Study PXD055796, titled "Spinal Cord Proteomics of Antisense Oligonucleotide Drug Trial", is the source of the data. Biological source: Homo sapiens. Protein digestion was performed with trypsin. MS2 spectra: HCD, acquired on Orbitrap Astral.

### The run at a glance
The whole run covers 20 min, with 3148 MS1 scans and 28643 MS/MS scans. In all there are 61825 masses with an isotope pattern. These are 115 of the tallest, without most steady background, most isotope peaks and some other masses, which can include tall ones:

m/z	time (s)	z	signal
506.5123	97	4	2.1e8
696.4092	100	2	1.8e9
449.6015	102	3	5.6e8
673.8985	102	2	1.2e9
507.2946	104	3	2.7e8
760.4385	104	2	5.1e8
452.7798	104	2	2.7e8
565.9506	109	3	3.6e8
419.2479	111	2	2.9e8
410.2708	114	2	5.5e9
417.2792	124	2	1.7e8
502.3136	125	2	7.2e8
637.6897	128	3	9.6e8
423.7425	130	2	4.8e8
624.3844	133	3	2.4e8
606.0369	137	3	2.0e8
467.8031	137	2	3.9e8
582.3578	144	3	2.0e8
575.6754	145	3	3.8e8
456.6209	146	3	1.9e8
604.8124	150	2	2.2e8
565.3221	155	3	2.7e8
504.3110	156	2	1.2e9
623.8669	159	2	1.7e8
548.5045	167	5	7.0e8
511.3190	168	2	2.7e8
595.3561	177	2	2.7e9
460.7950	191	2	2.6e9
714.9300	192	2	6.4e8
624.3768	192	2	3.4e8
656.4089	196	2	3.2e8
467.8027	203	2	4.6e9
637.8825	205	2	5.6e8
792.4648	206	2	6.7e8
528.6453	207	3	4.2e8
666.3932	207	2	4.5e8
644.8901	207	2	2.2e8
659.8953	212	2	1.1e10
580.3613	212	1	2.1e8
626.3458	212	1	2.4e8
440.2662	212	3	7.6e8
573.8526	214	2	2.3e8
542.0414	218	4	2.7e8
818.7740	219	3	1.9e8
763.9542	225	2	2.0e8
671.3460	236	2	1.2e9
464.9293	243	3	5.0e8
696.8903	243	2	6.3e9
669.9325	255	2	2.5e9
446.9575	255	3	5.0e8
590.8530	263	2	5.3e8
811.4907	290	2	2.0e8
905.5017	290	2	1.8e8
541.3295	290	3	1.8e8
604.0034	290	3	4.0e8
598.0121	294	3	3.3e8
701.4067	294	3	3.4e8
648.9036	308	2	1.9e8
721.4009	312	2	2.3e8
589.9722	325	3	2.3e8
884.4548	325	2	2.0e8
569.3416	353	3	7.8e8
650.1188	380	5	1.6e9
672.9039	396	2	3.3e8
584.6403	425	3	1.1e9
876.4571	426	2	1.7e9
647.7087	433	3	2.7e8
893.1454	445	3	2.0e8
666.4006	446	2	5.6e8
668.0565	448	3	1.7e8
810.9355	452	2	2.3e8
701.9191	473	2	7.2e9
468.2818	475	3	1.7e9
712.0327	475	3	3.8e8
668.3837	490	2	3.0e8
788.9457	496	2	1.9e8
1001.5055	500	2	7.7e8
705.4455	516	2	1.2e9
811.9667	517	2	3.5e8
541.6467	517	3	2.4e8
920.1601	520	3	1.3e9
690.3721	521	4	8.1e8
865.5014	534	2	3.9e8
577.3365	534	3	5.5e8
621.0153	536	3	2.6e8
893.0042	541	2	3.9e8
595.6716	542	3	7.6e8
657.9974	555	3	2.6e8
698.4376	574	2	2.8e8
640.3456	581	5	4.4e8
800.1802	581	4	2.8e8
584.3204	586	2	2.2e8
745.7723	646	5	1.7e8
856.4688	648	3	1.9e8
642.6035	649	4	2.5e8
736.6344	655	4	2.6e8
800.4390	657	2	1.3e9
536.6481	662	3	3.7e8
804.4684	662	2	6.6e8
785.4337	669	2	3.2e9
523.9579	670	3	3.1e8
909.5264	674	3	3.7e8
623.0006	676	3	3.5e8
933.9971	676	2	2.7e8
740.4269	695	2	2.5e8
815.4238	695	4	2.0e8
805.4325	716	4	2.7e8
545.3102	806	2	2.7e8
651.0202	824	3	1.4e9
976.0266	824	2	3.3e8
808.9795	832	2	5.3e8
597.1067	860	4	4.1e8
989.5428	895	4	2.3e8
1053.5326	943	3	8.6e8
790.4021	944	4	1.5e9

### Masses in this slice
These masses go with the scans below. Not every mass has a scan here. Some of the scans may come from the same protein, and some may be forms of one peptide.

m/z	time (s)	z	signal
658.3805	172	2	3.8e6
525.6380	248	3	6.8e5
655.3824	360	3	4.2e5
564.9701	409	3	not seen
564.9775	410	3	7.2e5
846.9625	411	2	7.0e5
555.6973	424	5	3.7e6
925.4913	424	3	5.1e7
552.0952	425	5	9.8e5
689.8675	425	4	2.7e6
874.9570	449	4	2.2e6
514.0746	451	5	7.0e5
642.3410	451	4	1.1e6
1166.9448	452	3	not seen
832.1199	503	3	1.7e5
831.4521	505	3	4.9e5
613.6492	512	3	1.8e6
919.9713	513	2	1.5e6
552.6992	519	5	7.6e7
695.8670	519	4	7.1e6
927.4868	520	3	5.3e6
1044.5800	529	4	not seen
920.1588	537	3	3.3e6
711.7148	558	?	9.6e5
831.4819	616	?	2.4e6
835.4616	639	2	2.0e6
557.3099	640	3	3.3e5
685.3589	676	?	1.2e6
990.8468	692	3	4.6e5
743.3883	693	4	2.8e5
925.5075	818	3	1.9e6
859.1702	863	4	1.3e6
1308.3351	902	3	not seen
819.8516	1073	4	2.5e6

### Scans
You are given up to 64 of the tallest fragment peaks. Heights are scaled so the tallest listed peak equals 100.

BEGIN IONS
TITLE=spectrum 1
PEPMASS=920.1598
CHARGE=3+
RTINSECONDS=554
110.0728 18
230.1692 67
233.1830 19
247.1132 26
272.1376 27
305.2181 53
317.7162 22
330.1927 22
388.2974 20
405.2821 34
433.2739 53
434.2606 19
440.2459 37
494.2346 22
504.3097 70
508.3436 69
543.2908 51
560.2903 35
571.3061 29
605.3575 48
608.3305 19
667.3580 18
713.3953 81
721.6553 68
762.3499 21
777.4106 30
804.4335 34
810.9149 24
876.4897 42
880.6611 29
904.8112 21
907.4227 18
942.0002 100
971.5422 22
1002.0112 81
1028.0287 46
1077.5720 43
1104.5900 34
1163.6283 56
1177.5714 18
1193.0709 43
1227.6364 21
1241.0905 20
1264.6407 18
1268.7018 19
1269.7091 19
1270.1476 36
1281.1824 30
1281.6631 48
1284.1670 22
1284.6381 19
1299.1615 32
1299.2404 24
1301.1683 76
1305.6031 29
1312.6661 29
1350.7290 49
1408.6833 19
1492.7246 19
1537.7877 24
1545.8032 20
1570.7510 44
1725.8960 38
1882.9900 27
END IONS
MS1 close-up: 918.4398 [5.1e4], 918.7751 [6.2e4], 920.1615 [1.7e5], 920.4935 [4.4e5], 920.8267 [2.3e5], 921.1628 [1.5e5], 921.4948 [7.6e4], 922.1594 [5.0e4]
Peak assignments:
  508.3436 y2 +GK[+304.2071]
  713.3953 y10++
  1882.9900 y14
  942.0002 y14++
  1028.0287 y16++ +GD
  1077.5720 y17++ +V
  1163.6283 y19++ +AT
  433.2739 b1 +[+304.2071]-Q
  504.3097 b2 +A
  605.3575 b3 +T
  876.4897 b6 +VGD
  1002.0112 b16++
  1537.7877 y11-NH3
  971.5422 b7-H2O
  405.2821 a1
ID: [+304.2071]-QATVGDINTERPGMLDFTGK[+304.2071]
Conf.: fairly confident

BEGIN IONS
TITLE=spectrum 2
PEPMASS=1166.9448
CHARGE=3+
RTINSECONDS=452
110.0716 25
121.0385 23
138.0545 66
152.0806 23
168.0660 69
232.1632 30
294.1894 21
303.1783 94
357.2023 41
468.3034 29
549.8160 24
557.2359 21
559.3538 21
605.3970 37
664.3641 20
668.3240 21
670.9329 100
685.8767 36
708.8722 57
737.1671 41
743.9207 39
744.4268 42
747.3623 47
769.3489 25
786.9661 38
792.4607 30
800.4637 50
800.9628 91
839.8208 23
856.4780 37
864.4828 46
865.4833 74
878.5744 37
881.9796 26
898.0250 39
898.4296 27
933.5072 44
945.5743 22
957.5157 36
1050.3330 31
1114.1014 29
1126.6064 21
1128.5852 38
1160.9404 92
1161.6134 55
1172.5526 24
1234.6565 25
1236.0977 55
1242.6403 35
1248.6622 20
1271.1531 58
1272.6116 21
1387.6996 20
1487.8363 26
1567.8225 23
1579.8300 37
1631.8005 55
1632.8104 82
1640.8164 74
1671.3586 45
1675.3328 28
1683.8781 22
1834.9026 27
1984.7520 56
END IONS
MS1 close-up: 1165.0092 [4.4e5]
Peak assignments:
  303.1783 y2 +QR
  957.5157 y8
  1242.6403 y11 +GEV
  1631.8005 y14 +PEY
  743.9207 b8++
  800.4637 b9++ +I
  933.5072 b11++ +EH
  1387.6996 y12-H2O
  549.8160 b4-NH3++
  685.8767 b7-NH3++
  856.4780 b10-NH3++
  110.0716 imm. H
  744.4268 b8++ 13C
  800.9628 b9++ 13C
  1632.8104 y14 13C
ID: [+304.2071]-K[+304.2071]FAC[+57.0215]NGTVIEHPEYGEVIQLQGDQR with an M+2 precursor
Conf.: leaning

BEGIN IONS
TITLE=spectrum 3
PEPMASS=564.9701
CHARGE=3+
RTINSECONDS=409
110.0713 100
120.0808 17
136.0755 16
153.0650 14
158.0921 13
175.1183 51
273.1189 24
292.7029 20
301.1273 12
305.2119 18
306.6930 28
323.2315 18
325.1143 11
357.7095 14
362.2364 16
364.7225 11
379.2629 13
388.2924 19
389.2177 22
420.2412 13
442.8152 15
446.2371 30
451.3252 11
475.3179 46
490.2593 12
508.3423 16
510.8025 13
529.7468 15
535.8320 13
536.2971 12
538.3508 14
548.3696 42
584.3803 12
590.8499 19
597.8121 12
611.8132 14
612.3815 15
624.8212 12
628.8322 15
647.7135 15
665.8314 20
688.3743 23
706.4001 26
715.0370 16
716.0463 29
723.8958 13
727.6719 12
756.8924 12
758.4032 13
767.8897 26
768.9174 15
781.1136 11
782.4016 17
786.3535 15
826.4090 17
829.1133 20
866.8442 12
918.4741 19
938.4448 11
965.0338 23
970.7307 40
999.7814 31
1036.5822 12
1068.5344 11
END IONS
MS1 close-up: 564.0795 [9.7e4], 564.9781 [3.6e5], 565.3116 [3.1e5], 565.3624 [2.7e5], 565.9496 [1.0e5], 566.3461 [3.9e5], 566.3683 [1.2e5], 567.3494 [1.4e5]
Peak assignments:
  175.1183 y1 +R
  389.2177 y3 +VD
  490.2593 y4 +T
  918.4741 y7 +WEL
  362.2364 b1 +[+304.2071]-G
  475.3179 b2 +I
  612.3815 b3 +H
  306.6930 b3++
  158.0921 y1-NH3
  273.1189 y2-NH3
  584.3803 a3
  110.0713 imm. H
  136.0755 imm. Y
  305.2119 whole tag
ID: [+304.2071]-GIHYWELTVDR
Conf.: confident

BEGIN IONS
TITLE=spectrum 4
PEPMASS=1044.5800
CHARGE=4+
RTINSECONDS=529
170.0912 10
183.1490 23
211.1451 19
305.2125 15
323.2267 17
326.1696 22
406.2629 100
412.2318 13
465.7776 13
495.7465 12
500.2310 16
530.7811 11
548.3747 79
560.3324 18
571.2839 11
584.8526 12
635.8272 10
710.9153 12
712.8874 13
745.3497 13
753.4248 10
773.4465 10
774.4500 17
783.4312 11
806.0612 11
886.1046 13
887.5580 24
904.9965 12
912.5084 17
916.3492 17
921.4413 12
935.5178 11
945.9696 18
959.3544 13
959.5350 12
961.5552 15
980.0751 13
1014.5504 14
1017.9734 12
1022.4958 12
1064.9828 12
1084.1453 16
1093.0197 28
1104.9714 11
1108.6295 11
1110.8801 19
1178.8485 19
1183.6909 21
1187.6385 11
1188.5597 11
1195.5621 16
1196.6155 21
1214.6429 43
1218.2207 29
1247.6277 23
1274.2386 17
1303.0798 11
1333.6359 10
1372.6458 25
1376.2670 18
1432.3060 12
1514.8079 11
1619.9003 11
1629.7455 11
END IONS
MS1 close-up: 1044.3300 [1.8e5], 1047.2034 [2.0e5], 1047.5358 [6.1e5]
Peak assignments:
  548.3747 y2 +PK[+304.2071]
  887.5580 y5 +PLE
  1183.6909 y8 +PAQ
  1218.2207 y17++
  406.2629 b1 +[+304.2071]-T
  560.3324 b3 +PG
  912.5084 b7
  1214.6429 b10 +QSS
  1196.6155 b10-H2O
  326.1696 internal-PID
  773.4465 internal-PQK[+304.2071]D
  305.2125 whole tag
  774.4500 internal-PQK[+304.2071]D 13C
ID: [+304.2071]-TPGPPSAQSSPIDAQPATPLPQK[+304.2071]DPAQPLEPK[+304.2071] with an M+2 precursor
Conf.: fairly confident

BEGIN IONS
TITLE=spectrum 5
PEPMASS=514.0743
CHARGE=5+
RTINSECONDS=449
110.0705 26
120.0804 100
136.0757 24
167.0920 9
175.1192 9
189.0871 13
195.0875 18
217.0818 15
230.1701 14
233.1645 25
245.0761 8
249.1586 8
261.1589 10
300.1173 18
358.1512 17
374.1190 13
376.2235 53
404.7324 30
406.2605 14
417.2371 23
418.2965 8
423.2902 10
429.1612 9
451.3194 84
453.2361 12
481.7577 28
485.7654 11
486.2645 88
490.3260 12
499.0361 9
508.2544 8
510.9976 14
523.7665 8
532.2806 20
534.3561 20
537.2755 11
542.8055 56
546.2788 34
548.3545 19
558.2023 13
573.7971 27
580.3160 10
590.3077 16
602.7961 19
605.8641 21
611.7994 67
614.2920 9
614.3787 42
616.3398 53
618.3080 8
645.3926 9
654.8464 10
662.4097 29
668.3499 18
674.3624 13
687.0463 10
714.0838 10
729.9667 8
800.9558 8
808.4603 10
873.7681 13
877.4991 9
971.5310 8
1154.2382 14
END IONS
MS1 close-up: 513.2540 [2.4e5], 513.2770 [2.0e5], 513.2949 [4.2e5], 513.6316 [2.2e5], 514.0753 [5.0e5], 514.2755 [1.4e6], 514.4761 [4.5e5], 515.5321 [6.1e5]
Peak assignments:
  451.3194 y1 +K[+304.2071]
  614.3787 y2 +Y
  376.2235 y3++ +H
  808.4603 y4 +G
  404.7324 y4++
  971.5310 y5 +Y
  486.2645 y5++
  542.8055 y6++ +I
  616.3398 y7++ +F
  534.3561 b2 +TK[+304.2071]
  417.2371 b5++ +PSD
  481.7577 b6++ +E
  546.2788 b7++ +E
  611.7994 b8++ +M
  668.3499 b9++ +L
  537.2755 b7-H2O++
  602.7961 b8-H2O++
  167.0920 internal-GH-CO
  195.0875 internal-GH
  217.0818 internal-DE-CO
  233.1645 internal-LF-CO
  245.0761 internal-DE
  261.1589 internal-LF
  300.1173 internal-PSD
  358.1512 internal-YGH
  374.1190 internal-DEE
  429.1612 internal-PSDE
  558.2023 internal-PSDEE
  110.0705 imm. H
  120.0804 imm. F
  136.0757 imm. Y
ID: TK[+304.2071]PSDEEMLFIYGHYK[+304.2071]
Conf.: confident

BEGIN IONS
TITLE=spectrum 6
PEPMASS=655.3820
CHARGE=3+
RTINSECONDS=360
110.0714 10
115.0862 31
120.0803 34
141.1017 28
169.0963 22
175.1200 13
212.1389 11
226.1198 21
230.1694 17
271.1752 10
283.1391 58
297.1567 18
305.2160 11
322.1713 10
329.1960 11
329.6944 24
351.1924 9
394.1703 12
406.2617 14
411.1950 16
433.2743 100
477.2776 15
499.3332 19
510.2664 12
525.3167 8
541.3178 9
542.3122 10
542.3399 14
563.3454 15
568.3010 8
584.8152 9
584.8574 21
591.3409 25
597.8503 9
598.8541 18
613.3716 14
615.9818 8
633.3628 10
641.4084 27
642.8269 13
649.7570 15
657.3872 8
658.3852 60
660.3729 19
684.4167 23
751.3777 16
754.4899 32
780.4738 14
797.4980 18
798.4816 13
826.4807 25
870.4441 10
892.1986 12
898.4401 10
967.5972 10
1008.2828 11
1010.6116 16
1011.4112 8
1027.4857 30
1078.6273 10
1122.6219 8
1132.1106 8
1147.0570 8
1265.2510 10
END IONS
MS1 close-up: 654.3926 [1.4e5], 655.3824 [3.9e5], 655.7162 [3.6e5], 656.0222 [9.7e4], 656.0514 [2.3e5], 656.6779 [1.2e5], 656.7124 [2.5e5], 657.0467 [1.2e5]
Peak assignments:
  175.1200 y1 +R
  542.3399 y4 +PR[+0.9840]L
  613.3716 y5 +A
  684.4167 y6 +A
  797.4980 y7 +L
  1010.6116 y9 +NV
  433.2743 b1 +[+304.2071]-Q
  658.3852 b3 +PQ
  826.4807 b5 +PA
  271.1752 y2-NH3
  525.3167 y4-NH3
  780.4738 y7-NH3
  798.4816 a5
  297.1567 internal-QPA
  510.2664 internal-PAQNV
  305.2160 whole tag
ID: [+304.2071]-QPQPAQNVLAAPR[+0.9840]LR
Conf.: fairly confident

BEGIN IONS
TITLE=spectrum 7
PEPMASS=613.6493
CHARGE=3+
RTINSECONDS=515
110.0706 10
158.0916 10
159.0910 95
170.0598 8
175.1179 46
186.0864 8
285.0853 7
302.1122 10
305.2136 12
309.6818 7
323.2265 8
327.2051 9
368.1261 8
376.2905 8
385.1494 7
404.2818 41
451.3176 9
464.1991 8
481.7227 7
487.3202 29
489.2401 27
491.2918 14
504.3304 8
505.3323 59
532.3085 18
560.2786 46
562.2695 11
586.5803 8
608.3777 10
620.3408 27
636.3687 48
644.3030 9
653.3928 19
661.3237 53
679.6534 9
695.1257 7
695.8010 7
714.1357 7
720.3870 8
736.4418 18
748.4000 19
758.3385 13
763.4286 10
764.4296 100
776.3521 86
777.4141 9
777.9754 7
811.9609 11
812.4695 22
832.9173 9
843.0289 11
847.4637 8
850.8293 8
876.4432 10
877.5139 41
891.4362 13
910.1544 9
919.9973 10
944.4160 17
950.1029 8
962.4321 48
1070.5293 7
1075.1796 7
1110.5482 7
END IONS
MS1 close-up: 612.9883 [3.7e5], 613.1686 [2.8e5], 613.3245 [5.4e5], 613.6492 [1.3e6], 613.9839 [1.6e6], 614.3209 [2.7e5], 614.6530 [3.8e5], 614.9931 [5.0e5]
Peak assignments:
  175.1179 y1 +R
  489.2401 y4 +GQE
  560.2786 y5 +A
  661.3237 y6 +T
  776.3521 y7 +D
  962.4321 y8 +W
  481.7227 y8++
  404.2818 b1 +[+304.2071]-V
  505.3323 b2 +T
  636.3687 b3 +M
  764.4296 b4 +Q
  877.5139 b5 +I
  158.0916 y1-NH3
  644.3030 y6-NH3
  758.3385 y7-H2O
  944.4160 y8-H2O
  487.3202 b2-H2O
  376.2905 a1
  608.3777 a3
  186.0864 internal-GQ
  302.1122 internal-WD
  159.0910 imm. W
  305.2136 whole tag
ID: [+304.2071]-VTMQIWDTAGQER
Conf.: confident

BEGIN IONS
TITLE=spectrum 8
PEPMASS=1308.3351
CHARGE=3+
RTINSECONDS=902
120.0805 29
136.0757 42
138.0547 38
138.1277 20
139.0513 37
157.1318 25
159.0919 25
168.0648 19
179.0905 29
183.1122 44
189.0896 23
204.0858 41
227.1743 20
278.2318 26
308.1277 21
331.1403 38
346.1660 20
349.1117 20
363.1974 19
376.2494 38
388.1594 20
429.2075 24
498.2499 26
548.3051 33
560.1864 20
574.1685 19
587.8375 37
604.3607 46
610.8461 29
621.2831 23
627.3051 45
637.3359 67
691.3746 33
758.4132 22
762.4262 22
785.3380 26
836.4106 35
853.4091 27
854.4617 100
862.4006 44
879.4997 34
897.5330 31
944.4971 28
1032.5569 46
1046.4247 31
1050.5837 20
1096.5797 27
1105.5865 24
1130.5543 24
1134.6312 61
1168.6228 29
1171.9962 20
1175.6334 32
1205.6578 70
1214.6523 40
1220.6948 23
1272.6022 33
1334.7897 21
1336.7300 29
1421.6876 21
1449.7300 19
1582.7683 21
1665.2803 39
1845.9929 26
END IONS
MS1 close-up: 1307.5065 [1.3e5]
Peak assignments:
  363.1974 y3 +TSR
  627.3051 y5 +YT
  376.2494 b1 +[+304.2071]-A
  897.5330 b6
  346.1660 y3-NH3
  120.0805 imm. F
  136.0757 imm. Y
ID: [+304.2071]-APVPIDDNFC[+57.0215]GLDINQPLGGSTPVEGLTLYTTSR with an M+1 precursor
Conf.: tentative

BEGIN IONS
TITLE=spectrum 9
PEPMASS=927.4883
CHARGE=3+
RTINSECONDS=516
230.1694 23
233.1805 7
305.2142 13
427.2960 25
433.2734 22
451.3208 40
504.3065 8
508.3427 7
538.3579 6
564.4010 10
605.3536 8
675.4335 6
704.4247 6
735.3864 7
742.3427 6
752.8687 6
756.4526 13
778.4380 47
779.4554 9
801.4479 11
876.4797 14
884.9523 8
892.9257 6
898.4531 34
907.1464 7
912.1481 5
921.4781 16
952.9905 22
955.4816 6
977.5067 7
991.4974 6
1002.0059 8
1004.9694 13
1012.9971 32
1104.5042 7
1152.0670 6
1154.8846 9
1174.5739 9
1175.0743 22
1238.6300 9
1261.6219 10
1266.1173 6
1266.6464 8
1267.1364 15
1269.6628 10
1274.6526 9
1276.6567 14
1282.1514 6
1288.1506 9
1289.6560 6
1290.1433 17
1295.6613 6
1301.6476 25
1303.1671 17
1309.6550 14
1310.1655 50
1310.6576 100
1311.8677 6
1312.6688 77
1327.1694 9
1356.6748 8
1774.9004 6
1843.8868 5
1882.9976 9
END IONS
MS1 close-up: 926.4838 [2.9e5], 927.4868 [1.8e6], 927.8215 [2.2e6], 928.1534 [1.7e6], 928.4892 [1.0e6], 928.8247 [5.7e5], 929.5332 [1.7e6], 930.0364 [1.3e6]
Relative to scan 1, the neutral mass is about 21.99 Da heavier. Recurring here: scan 1's b1, b2, b3, b6 and y2. Moved by the same mass, divided by the ion's charge: scan 1's b16++ to 1012.9971, y14++ to 952.9905.
Peak assignments:
  451.3208 y1 +K[+304.2071]
  508.3427 y2 +G
  756.4526 y4 +FT
  1269.6628 y9
  952.9905 y14++
  1174.5739 y19++
  433.2734 b1 +[+304.2071]-Q
  504.3065 b2 +A
  605.3536 b3 +T
  704.4247 b4 +V
  876.4797 b6 +GD
  955.4816 b15++
  1012.9971 b16++ +D
  1774.9004 y13-NH3
  1002.0059 y15-NH3++
  921.4781 prec-H2O+++
  305.2142 whole tag
  1175.0743 y19++ 13C
ID: [+304.2071]-QATVGDINTERPGMLDFTGK[+304.2071] with a sodium ion in place of a proton (+21.982 Da) (unlocalised)
Conf.: fairly confident

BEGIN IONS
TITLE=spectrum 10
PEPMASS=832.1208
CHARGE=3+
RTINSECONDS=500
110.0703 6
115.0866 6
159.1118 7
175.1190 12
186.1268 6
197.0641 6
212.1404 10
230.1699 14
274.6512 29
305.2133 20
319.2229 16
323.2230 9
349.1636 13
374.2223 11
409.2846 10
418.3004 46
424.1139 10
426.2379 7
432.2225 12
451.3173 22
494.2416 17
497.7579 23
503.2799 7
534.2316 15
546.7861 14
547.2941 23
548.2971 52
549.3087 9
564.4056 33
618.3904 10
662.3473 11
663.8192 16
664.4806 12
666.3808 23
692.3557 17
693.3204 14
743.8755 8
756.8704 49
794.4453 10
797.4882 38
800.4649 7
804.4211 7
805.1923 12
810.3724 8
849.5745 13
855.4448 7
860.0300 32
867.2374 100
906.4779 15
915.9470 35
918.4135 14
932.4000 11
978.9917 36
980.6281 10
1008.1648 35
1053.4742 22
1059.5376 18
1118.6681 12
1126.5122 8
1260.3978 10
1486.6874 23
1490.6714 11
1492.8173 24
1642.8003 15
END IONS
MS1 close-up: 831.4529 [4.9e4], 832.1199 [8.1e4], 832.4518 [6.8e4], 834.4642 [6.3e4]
Peak assignments:
  451.3173 y1 +K[+304.2071]
  564.4056 y2 +L
  849.5745 y5 +VSV
  980.6281 y6 +M
  548.2971 b3 +[+304.2071]-ADG
  546.7861 b9++
  692.3557 b11++ +QY
  756.8704 b12++ +E
  110.0703 imm. H
  305.2133 whole tag
ID: [+304.2071]-ADGPPHGGVQYEMVSVLK[+304.2071] with an M+2 precursor
Conf.: leaning

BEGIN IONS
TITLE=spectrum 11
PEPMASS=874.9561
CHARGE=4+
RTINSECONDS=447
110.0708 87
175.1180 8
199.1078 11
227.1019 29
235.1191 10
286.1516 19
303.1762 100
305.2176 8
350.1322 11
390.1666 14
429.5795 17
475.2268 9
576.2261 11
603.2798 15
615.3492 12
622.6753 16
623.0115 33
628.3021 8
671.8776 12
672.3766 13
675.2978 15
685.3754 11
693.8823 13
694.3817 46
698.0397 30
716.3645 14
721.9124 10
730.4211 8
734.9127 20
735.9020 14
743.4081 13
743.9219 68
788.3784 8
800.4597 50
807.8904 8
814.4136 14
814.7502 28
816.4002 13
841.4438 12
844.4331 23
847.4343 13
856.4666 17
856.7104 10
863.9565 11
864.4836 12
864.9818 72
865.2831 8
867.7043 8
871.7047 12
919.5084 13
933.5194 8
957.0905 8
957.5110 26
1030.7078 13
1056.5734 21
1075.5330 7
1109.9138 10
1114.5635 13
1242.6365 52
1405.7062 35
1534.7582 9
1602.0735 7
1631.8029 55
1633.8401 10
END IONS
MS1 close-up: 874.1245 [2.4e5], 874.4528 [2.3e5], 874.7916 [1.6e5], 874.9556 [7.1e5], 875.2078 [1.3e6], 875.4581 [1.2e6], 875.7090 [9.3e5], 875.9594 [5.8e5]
Peak assignments:
  175.1180 y1 +R
  303.1762 y2 +Q
  475.2268 y4 +GD
  603.2798 y5 +Q
  716.3645 y6 +L
  844.4331 y7 +Q
  957.5110 y8 +I
  1056.5734 y9 +V
  1242.6365 y11 +GE
  1405.7062 y12 +Y
  1534.7582 y13 +E
  1631.8029 y14 +P
  816.4002 y14++
  615.3492 b5++
  694.3817 b7++ +GT
  743.9219 b8++ +V
  800.4597 b9++ +I
  864.9818 b10++ +E
  933.5194 b11++ +H
  622.6753 b11+++
  698.0397 b13+++ +PE
  814.4136 b16+++ +YGE
  847.4343 b17+++ +V
  286.1516 y2-NH3
  807.8904 y14-NH3++
  685.3754 b7-H2O++
  734.9127 b8-H2O++
  856.4666 b10-NH3++
  199.1078 internal-PE-CO
  227.1019 internal-PE
  235.1191 internal-HP
  350.1322 internal-EYG
  390.1666 internal-PEY
  576.2261 internal-PEYGE
  675.2978 internal-PEYGEV
  110.0708 imm. H
  623.0115 b11+++ 13C
  814.7502 b16+++ 13C
ID: [+304.2071]-K[+304.2071]FAC[+57.0215]NGTVIEHPEYGEVIQLQGDQR
Conf.: confident

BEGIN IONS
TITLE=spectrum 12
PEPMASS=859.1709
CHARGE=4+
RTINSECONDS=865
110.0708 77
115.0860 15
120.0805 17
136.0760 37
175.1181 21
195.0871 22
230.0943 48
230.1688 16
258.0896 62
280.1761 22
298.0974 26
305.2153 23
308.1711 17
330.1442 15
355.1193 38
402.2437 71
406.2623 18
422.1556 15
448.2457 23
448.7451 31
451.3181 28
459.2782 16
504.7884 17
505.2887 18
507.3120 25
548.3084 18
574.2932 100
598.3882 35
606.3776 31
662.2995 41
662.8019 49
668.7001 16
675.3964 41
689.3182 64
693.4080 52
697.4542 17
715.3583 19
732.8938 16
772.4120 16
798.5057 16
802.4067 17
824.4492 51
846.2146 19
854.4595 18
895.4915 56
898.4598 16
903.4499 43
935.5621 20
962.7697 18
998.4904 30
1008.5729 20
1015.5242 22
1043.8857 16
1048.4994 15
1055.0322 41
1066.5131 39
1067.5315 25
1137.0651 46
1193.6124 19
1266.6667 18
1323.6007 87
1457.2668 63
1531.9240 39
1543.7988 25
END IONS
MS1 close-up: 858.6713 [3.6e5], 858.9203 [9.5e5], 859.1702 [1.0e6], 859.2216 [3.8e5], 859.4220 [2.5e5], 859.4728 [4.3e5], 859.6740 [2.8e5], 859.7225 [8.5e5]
Peak assignments:
  175.1181 y1 +R
  402.2437 y3 +NI
  574.2932 y5 +GD
  689.3182 y6 +D
  802.4067 y7 +L
  903.4499 y8 +T
  1066.5131 y9 +Y
  1323.6007 y11 +PC[+57.0215]
  662.2995 y11++
  406.2623 b1 +[+304.2071]-T
  507.3120 b2 +T
  606.3776 b3 +V
  693.4080 b4 +S
  824.4492 b5 +M
  895.4915 b6 +A
  1008.5729 b7 +L
  1266.6667 b9 +EE
  998.4904 b15++
  1055.0322 b16++ +I
  1048.4994 y9-H2O
  675.3964 b4-H2O
  195.0871 internal-HG
  230.0943 internal-PC[+57.0215]-CO
  258.0896 internal-PC[+57.0215]
  298.0974 internal-C[+57.0215]H
  308.1711 internal-HGI
  355.1193 internal-C[+57.0215]HG
  422.1556 internal-EEY
  110.0708 imm. H
  136.0760 imm. Y
  305.2153 whole tag
  662.8019 y11++ 13C
ID: [+304.2071]-TTVSMALEEYLVC[+57.0215]HGIPC[+57.0215]YTLDGDNIR with an M+2 precursor
Conf.: confident

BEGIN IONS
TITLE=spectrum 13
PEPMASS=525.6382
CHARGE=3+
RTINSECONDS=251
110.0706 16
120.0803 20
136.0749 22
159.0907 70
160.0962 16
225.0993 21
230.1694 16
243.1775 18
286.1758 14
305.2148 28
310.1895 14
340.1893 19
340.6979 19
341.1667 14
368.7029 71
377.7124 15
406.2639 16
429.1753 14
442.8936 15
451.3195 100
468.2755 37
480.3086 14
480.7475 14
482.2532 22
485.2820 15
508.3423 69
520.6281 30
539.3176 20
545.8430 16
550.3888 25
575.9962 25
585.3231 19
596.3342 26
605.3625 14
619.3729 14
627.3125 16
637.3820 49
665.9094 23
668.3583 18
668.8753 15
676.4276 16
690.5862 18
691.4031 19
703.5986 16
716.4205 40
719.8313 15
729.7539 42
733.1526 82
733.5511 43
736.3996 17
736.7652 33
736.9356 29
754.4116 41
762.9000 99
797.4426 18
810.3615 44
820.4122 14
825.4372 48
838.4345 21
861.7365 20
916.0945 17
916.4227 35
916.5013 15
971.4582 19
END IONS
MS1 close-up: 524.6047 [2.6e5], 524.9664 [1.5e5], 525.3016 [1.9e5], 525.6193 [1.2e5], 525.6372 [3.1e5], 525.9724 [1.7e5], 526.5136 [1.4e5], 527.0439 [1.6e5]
Peak assignments:
  451.3195 y1 +K[+304.2071]
  508.3423 y2 +G
  637.3820 y3 +E
  468.2755 b1 +[+304.2071]-Y
  539.3176 b2 +A
  596.3342 b3 +G
  754.4116 b5 +TG
  825.4372 b6 +A
  619.3729 y3-H2O
  310.1895 y3-H2O++
  736.3996 b5-H2O
  797.4426 a6
  136.0749 imm. Y
  305.2148 whole tag
ID: [+304.2071]-YAGTGALEGK[+304.2071]
Conf.: confident

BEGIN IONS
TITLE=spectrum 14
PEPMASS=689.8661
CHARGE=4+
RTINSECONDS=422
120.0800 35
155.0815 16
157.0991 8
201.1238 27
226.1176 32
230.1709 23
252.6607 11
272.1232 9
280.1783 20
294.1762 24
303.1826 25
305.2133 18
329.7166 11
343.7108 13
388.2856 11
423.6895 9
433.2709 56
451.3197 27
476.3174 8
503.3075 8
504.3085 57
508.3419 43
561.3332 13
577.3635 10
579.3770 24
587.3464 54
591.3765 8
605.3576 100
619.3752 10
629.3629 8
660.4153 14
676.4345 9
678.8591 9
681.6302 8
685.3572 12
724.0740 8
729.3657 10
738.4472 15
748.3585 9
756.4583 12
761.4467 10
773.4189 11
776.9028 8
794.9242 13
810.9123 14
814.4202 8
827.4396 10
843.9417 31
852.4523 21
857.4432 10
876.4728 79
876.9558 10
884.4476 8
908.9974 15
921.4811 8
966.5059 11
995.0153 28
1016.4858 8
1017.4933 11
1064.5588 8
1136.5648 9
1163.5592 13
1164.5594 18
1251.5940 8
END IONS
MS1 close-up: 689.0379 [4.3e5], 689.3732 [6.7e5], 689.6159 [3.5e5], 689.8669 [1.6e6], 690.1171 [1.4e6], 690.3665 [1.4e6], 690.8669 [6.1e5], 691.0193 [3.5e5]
Peak assignments:
  451.3197 y1 +K[+304.2071]
  508.3419 y2 +G
  756.4583 y4 +FT
  776.9028 y11++
  827.4396 y12++ +T
  884.4476 y13++ +N
  433.2709 b1 +[+304.2071]-Q
  504.3085 b2 +A
  605.3576 b3 +T
  761.4467 b5 +VG
  876.4728 b6 +D
  591.3765 y3-H2O
  738.4472 y4-H2O
  587.3464 b3-H2O
  476.3174 a2
  577.3635 a3
  685.3572 prec-H2O++++
  201.1238 internal-TV
  272.1232 internal-VGD
  120.0800 imm. F
  305.2133 whole tag
ID: [+304.2071]-QATVGDINTERP[+15.9949]GMLD[-18.0106]FTGK[+304.2071]
Conf.: tentative
Could also be: [+304.2071]-QATVGDINTERPGM[+15.9949]LDFT[-18.0106]GK[+304.2071], doubtful; [+304.2071]-QATVGDINTERPGM[+15.9949]LD[-18.0106]FTGK[+304.2071], doubtful; [+304.2071]-QATVGDINTE[-18.0106]RPGM[+15.9949]LDFTGK[+304.2071], doubtful

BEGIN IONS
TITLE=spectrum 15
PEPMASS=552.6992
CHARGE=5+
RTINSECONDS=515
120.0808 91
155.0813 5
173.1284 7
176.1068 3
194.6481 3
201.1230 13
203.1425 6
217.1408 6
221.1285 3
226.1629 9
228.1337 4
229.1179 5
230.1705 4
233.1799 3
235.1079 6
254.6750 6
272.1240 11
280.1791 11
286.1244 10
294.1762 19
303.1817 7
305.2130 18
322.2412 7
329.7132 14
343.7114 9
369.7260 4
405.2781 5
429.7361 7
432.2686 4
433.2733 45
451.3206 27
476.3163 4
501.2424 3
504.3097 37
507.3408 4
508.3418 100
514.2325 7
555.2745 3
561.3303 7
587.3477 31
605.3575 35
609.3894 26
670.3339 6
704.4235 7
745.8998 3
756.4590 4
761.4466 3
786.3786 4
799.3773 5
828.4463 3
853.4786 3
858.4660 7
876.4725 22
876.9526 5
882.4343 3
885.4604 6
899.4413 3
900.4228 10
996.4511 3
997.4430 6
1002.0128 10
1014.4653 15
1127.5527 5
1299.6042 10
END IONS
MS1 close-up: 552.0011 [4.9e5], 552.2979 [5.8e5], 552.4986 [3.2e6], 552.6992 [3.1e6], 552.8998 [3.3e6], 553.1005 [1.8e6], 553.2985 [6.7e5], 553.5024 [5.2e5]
Peak assignments:
  451.3206 y1 +K[+304.2071]
  226.1629 y1++
  508.3418 y2 +G
  254.6750 y2++
  609.3894 y3 +T
  756.4590 y4 +F
  828.4463 y12++
  885.4604 y13++ +N
  433.2733 b1 +[+304.2071]-Q
  504.3097 b2 +A
  605.3575 b3 +T
  704.4235 b4 +V
  761.4466 b5 +G
  876.4725 b6 +D
  1002.0128 b16++
  369.7260 y4-H2O++
  853.4786 y5-H2O
  876.9526 y13-NH3++
  587.3477 b3-H2O
  858.4660 b6-H2O
  405.2781 a1
  476.3163 a2
  155.0813 internal-PG
  173.1284 internal-TV-CO
  201.1230 internal-TV
  228.1337 internal-IN
  229.1179 internal-DI
  272.1240 internal-VGD
  286.1244 internal-PGM
  501.2424 internal-NTER
  514.2325 internal-PGMLD
  120.0808 imm. F
  305.2130 whole tag
ID: [+304.2071]-QATVGDINTERPGMLDFTGK[+304.2071] with an M+1 precursor
Conf.: confident

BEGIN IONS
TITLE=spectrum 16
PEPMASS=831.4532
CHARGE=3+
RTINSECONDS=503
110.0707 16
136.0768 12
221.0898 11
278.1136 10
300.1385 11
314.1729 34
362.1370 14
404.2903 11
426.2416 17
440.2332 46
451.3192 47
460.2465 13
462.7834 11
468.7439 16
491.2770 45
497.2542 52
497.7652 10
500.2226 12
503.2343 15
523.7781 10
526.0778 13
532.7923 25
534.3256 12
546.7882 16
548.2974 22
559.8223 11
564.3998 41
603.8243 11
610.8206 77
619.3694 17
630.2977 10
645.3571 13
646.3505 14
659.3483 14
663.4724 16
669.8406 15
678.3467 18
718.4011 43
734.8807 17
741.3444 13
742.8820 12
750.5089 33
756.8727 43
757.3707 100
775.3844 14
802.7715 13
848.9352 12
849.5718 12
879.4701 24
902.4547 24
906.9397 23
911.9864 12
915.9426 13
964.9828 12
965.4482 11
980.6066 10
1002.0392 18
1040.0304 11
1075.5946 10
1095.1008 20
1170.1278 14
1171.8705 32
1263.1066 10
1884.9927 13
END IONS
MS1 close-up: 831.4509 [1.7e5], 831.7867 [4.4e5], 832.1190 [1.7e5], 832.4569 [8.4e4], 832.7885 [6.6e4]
Peak assignments:
  451.3192 y1 +K[+304.2071]
  564.3998 y2 +L
  663.4724 y3 +V
  750.5089 y4 +S
  849.5718 y5 +V
  980.6066 y6 +M
  491.2770 b2 +[+304.2071]-AD
  548.2974 b3 +G
  645.3571 b4 +P
  879.4701 b6 +PH
  440.2332 b6++
  468.7439 b7++ +G
  497.2542 b8++ +G
  546.7882 b9++ +V
  610.8206 b10++ +Q
  756.8727 b12++ +YE
  964.9828 b16++
  906.9397 b15-NH3++
  110.0707 imm. H
  136.0768 imm. Y
ID: [+304.2071]-ADGPPHGGVQYEMVSVLK[+304.2071]
Conf.: confident

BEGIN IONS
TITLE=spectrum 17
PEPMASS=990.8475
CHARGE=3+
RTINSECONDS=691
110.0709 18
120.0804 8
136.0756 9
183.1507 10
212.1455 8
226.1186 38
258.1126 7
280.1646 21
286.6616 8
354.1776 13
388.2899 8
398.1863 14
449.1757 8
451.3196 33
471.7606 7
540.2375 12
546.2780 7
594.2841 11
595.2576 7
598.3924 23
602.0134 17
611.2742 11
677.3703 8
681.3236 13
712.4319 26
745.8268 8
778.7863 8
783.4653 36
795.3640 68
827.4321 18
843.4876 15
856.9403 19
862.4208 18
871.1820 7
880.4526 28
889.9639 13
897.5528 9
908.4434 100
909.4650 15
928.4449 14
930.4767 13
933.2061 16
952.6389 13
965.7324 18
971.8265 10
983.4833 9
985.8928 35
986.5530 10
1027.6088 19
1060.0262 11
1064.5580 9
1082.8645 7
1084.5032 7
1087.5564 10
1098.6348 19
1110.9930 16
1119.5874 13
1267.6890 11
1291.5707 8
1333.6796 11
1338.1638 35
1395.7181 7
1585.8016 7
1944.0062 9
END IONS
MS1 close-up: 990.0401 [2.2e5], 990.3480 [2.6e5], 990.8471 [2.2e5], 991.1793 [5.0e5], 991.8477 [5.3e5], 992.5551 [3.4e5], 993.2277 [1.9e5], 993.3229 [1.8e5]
Peak assignments:
  451.3196 y1 +K[+304.2071]
  598.3924 y2 +F
  712.4319 y3 +N
  783.4653 y4 +A
  1027.6088 y6 +ML
  1098.6348 y7 +A
  594.2841 b2 +[+304.2071]-EC[+57.0215]
  681.3236 b3 +S
  795.3640 b4 +N
  908.4434 b5 +I
  1333.6796 b9
  1267.6890 y9-NH3
  1395.7181 y10-NH3
  880.4526 a5
  354.1776 internal-QPQ
  120.0804 imm. F
ID: [+304.2071]-EC[+57.0215]SNIPLSQPQQGEAMLANFK[+304.2071]
Conf.: confident

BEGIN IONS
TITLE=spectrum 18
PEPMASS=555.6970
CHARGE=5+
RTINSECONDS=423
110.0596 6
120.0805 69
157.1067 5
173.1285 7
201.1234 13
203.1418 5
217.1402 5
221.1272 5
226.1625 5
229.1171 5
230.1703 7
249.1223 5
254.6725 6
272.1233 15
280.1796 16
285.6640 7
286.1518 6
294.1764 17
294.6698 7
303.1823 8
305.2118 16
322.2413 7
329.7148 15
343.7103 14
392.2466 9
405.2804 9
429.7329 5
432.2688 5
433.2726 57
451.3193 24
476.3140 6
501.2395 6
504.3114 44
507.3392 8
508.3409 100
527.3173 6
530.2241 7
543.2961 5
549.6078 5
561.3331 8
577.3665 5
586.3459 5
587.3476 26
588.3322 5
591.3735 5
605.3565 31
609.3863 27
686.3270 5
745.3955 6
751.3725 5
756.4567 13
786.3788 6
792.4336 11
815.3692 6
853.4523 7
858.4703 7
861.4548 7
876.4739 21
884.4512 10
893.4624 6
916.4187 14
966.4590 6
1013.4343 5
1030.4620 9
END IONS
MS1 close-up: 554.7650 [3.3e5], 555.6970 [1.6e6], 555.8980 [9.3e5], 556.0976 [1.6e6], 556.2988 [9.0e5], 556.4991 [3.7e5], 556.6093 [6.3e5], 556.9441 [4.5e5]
Against scan 1, this peptide measures about 15.99 Da heavier. The peaks in common include that scan's b1, b2, b3, b6 and y2.
Peak assignments:
  451.3193 y1 +K[+304.2071]
  226.1625 y1++
  508.3409 y2 +G
  254.6725 y2++
  609.3863 y3 +T
  756.4567 y4 +F
  893.4624 y13++
  433.2726 b1 +[+304.2071]-Q
  504.3114 b2 +A
  605.3565 b3 +T
  876.4739 b6 +VGD
  745.3955 b11++
  591.3735 y3-H2O
  861.4548 y13-CH4SO++
  884.4512 y13-H2O++
  587.3476 b3-H2O
  588.3322 b3-NH3
  858.4703 b6-H2O
  405.2804 a1
  476.3140 a2
  577.3665 a3
  173.1285 internal-TV-CO
  201.1234 internal-TV
  221.1272 internal-FT-CO
  229.1171 internal-DI
  249.1223 internal-FT
  272.1233 internal-VGD
  286.1518 internal-ER
  501.2395 internal-NTER
  530.2241 internal-PGM[+15.9949]LD
  120.0805 imm. F
  305.2118 whole tag
ID: [+304.2071]-QATVGDINTERPGM[+15.9949]LDFTGK[+304.2071]
Conf.: confident

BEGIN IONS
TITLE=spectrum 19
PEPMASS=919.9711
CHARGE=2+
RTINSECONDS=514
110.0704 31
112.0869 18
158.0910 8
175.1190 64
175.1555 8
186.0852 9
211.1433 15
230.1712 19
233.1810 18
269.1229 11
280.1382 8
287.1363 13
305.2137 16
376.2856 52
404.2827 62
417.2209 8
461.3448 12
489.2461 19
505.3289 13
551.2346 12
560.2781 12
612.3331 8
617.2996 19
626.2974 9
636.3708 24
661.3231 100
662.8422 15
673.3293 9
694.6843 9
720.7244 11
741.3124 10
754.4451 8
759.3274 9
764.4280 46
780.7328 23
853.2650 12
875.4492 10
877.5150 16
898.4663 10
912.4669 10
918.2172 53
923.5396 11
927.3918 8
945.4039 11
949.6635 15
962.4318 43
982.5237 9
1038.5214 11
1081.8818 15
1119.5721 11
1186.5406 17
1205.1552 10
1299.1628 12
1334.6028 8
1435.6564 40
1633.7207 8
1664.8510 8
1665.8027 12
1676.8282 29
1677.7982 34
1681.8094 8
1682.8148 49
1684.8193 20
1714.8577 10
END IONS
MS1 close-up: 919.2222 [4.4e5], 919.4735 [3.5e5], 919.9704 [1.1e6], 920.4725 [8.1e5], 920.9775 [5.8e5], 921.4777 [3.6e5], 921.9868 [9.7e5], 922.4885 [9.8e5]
The same neutral mass as scan 7, in a different charge state and at about the same time. Recurring here: scan 7's b3, b4, b5, y1, y4, y5, y6 and y8.
Peak assignments:
  175.1190 y1 +R
  489.2461 y4 +GQE
  560.2781 y5 +A
  661.3231 y6 +T
  962.4318 y8 +WD
  1334.6028 y11 +MQI
  1435.6564 y12 +T
  404.2827 b1 +[+304.2071]-V
  505.3289 b2 +T
  636.3708 b3 +M
  764.4280 b4 +Q
  877.5150 b5 +I
  158.0910 y1-NH3
  287.1363 y2-NH3
  759.3274 y7-NH3
  945.4039 y8-NH3
  1186.5406 y10-NH3
  376.2856 a1
  186.0852 internal-GQ
  112.0869 imm. R-NH3
  305.2137 whole tag
ID: [+304.2071]-VTMQIWDTAGQER
Conf.: confident

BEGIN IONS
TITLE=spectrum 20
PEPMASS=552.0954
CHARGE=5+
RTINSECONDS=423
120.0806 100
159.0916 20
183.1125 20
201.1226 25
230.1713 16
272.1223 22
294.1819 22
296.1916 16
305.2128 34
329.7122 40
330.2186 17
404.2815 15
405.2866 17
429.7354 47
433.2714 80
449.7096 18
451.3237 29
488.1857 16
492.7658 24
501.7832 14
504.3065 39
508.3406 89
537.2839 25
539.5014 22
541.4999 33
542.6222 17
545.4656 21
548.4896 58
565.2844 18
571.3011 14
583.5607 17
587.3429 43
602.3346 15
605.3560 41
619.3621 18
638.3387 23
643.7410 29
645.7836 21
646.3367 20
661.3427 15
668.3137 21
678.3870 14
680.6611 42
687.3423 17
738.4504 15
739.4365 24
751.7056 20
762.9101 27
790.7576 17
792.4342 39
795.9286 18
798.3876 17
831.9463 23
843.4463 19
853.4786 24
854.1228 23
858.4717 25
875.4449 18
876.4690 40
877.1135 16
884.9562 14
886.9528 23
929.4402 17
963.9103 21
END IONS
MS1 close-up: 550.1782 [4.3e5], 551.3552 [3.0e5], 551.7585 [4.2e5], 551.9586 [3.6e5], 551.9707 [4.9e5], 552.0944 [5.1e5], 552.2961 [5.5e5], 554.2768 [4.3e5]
Peak assignments: none made
ID: unassigned

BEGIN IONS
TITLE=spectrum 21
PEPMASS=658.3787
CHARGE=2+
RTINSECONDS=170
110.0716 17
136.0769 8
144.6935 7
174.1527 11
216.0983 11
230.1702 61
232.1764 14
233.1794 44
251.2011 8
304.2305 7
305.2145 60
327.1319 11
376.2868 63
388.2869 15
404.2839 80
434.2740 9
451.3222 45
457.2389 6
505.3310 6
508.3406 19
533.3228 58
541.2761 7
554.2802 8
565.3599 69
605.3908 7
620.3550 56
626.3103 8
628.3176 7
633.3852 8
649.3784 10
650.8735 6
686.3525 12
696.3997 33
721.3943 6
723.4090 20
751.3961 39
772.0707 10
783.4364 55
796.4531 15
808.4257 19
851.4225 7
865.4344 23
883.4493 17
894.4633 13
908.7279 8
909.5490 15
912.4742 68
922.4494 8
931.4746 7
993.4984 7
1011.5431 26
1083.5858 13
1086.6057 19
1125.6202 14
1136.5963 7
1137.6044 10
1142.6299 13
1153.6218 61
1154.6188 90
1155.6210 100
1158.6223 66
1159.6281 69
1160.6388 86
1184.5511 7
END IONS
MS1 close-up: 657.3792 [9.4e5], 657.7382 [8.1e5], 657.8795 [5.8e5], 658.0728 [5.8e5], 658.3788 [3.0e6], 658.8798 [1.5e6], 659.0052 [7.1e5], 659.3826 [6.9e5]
Peak assignments:
  451.3222 y1 +K[+304.2071]
  508.3406 y2 +G
  565.3599 y3 +G
  696.3997 y4 +M
  783.4364 y5 +S
  912.4742 y6 +E
  404.2839 b1 +[+304.2071]-V
  533.3228 b2 +E
  620.3550 b3 +S
  751.3961 b4 +M
  808.4257 b5 +G
  865.4344 b6 +G
  894.4633 y6-H2O
  376.2868 a1
  505.3310 a2
  649.3784 prec-H2O++
  305.2145 whole tag
ID: [+304.2071]-VESMGGK[+304.2071]
Conf.: confident

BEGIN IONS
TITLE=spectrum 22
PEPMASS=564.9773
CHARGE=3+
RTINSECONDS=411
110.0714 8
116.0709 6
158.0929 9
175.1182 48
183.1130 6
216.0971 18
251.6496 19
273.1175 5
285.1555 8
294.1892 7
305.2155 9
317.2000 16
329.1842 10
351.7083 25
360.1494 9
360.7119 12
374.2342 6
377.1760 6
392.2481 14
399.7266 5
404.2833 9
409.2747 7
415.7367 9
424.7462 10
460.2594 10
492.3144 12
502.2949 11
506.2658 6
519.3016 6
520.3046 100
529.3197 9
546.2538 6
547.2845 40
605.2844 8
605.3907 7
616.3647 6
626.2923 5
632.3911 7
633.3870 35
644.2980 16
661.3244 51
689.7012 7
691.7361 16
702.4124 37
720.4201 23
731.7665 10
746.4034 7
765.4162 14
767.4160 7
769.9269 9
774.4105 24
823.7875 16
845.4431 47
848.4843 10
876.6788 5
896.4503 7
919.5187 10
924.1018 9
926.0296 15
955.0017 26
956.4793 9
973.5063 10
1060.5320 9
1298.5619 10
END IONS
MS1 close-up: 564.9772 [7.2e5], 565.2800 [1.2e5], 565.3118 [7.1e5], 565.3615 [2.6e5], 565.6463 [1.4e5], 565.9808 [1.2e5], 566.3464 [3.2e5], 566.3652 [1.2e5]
Peak assignments:
  175.1182 y1 +R
  377.1760 y3 +SD
  547.2845 y5 +GL
  661.3244 y6 +N
  774.4105 y7 +L
  845.4431 y8 +A
  973.5063 y9 +Q
  1060.5320 y10 +S
  392.2481 b1 +[+304.2071]-S
  520.3046 b2 +Q
  633.3870 b3 +L
  720.4201 b4 +S
  848.4843 b5 +Q
  919.5187 b6 +A
  158.0929 y1-NH3
  273.1175 y2-NH3
  360.1494 y3-NH3
  644.2980 y6-NH3
  956.4793 y9-NH3
  502.2949 b2-H2O
  616.3647 b3-NH3
  702.4124 b4-H2O
  492.3144 a2
  605.3907 a3
  216.0971 internal-SQ
  285.1555 internal-LNG
  329.1842 internal-QLS
  305.2155 whole tag
ID: [+304.2071]-SQLSQALNGLSDR
Conf.: confident

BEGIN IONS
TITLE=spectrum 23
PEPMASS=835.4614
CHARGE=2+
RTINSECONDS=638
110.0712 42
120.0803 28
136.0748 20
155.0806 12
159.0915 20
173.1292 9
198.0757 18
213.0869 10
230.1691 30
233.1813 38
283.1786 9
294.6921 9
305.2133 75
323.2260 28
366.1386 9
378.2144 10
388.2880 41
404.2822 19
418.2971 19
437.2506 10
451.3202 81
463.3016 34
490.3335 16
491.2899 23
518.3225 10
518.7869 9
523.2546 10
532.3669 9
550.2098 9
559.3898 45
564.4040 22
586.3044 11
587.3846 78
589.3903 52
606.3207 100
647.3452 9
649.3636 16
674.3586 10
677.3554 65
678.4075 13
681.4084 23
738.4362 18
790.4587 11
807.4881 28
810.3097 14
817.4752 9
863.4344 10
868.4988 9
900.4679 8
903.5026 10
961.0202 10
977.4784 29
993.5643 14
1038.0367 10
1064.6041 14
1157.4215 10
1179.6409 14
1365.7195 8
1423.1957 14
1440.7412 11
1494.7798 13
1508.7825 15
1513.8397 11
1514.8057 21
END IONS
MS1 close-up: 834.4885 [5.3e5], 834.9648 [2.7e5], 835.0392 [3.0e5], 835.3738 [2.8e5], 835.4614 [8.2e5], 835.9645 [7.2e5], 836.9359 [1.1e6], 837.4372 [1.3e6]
Peak assignments:
  451.3202 y1 +K[+304.2071]
  564.4040 y2 +L
  807.4881 y4 +NE
  993.5643 y5 +W
  1064.6041 y6 +A
  1179.6409 y7 +D
  491.2899 b1 +[+304.2071]-W
  606.3207 b2 +D
  677.3554 b3 +A
  863.4344 b4 +W
  977.4784 b5 +N
  790.4587 y4-NH3
  463.3016 a1
  649.3636 a3
  159.0915 imm. W
  305.2133 whole tag
ID: [+304.2071]-WDAWNELK[+304.2071]
Conf.: confident

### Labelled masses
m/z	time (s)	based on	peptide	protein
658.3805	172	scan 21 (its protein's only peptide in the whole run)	[+304.2071]-VESMGGK[+304.2071]	ST13P5 (or a close relative) (rests on one peptide)
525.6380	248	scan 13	[+304.2071]-YAGTGALEGK[+304.2071]	SYNJ1
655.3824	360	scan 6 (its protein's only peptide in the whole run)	[+304.2071]-QPQPAQNVLAAPR[+0.9840]LR	POLR2M (rests on one peptide)
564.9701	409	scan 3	[+304.2071]-GIHYWELTVDR	TRIM9
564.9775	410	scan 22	[+304.2071]-SQLSQALNGLSDR	TRIM9
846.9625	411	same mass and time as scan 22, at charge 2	[+304.2071]-SQLSQALNGLSDR	TRIM9
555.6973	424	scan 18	[+304.2071]-QATVGDINTERPGM[+15.9949]LDFTGK[+304.2071]	DBI
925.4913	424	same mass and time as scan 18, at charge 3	[+304.2071]-QATVGDINTERPGM[+15.9949]LDFTGK[+304.2071]	DBI
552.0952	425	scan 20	unknown	-
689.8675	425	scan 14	[+304.2071]-QATVGDINTERP[+15.9949]GMLD[-18.0106]FTGK[+304.2071] (only a guess)	DBI, if the peptide is right
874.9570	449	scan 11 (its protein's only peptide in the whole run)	[+304.2071]-K[+304.2071]FAC[+57.0215]NGTVIEHPEYGEVIQLQGDQR	EIF1B (or a close relative) (rests on one peptide)
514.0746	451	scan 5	TK[+304.2071]PSDEEMLFIYGHYK[+304.2071]	DBI
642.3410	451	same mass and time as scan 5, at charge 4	TK[+304.2071]PSDEEMLFIYGHYK[+304.2071]	DBI
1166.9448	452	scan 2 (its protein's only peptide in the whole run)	[+304.2071]-K[+304.2071]FAC[+57.0215]NGTVIEHPEYGEVIQLQGDQR with an M+2 precursor (uncertain)	EIF1B (or a close relative), if the peptide is right (rests on one peptide)
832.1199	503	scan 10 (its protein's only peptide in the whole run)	[+304.2071]-ADGPPHGGVQYEMVSVLK[+304.2071] with an M+2 precursor (uncertain)	PLXNA2, if the peptide is right (rests on one peptide)
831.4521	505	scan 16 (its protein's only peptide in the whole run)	[+304.2071]-ADGPPHGGVQYEMVSVLK[+304.2071]	PLXNA2 (rests on one peptide)
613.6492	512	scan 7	[+304.2071]-VTMQIWDTAGQER	RAB7A (or a close relative)
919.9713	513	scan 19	[+304.2071]-VTMQIWDTAGQER	RAB7A (or a close relative)
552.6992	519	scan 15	[+304.2071]-QATVGDINTERPGMLDFTGK[+304.2071] with an M+1 precursor	DBI
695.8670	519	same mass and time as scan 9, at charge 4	[+304.2071]-QATVGDINTERPGMLDFTGK[+304.2071] + a sodium ion in place of a proton (+21.982 Da) (site open)	DBI
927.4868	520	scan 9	[+304.2071]-QATVGDINTERPGMLDFTGK[+304.2071] with a sodium ion in place of a proton (+21.982 Da) (unlocalised)	DBI
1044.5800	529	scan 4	[+304.2071]-TPGPPSAQSSPIDAQPATPLPQK[+304.2071]DPAQPLEPK[+304.2071] with an M+2 precursor	SYNJ1
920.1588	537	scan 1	[+304.2071]-QATVGDINTERPGMLDFTGK[+304.2071]	DBI
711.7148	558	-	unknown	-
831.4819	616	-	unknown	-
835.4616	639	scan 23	[+304.2071]-WDAWNELK[+304.2071]	DBI
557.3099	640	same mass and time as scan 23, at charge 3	[+304.2071]-WDAWNELK[+304.2071]	DBI
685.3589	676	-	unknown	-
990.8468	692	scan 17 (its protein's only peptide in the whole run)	[+304.2071]-EC[+57.0215]SNIPLSQPQQGEAMLANFK[+304.2071]	GAN (rests on one peptide)
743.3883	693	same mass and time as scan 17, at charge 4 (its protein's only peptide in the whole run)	[+304.2071]-EC[+57.0215]SNIPLSQPQQGEAMLANFK[+304.2071]	GAN (rests on one peptide)
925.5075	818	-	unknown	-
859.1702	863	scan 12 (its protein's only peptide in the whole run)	[+304.2071]-TTVSMALEEYLVC[+57.0215]HGIPC[+57.0215]YTLDGDNIR with an M+2 precursor	PAPSS1 (rests on one peptide)
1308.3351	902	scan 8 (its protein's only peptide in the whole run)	[+304.2071]-APVPIDDNFC[+57.0215]GLDINQPLGGSTPVEGLTLYTTSR with an M+1 precursor (uncertain)	PLXNA2, if the peptide is right (rests on one peptide)
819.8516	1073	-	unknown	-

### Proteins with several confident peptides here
- Scans 1, 5, 9, 15, 18 and 23: 3 peptides of Acyl-CoA-binding protein (DBI, P07108). These scans cover residues 18-53 and 56-63 of its 87 residues. Scan 14 may belong here too.
- Scans 3 and 22: 2 peptides of E3 ubiquitin-protein ligase TRIM9 (TRIM9, Q9C026). These scans cover residues 275-287 and 577-587 of its 710 residues.
- Scans 4 and 13: 2 peptides of Synaptojanin-1 (SYNJ1, O43426). These scans cover residues 440-449 and 1075-1106 of its 1573 residues.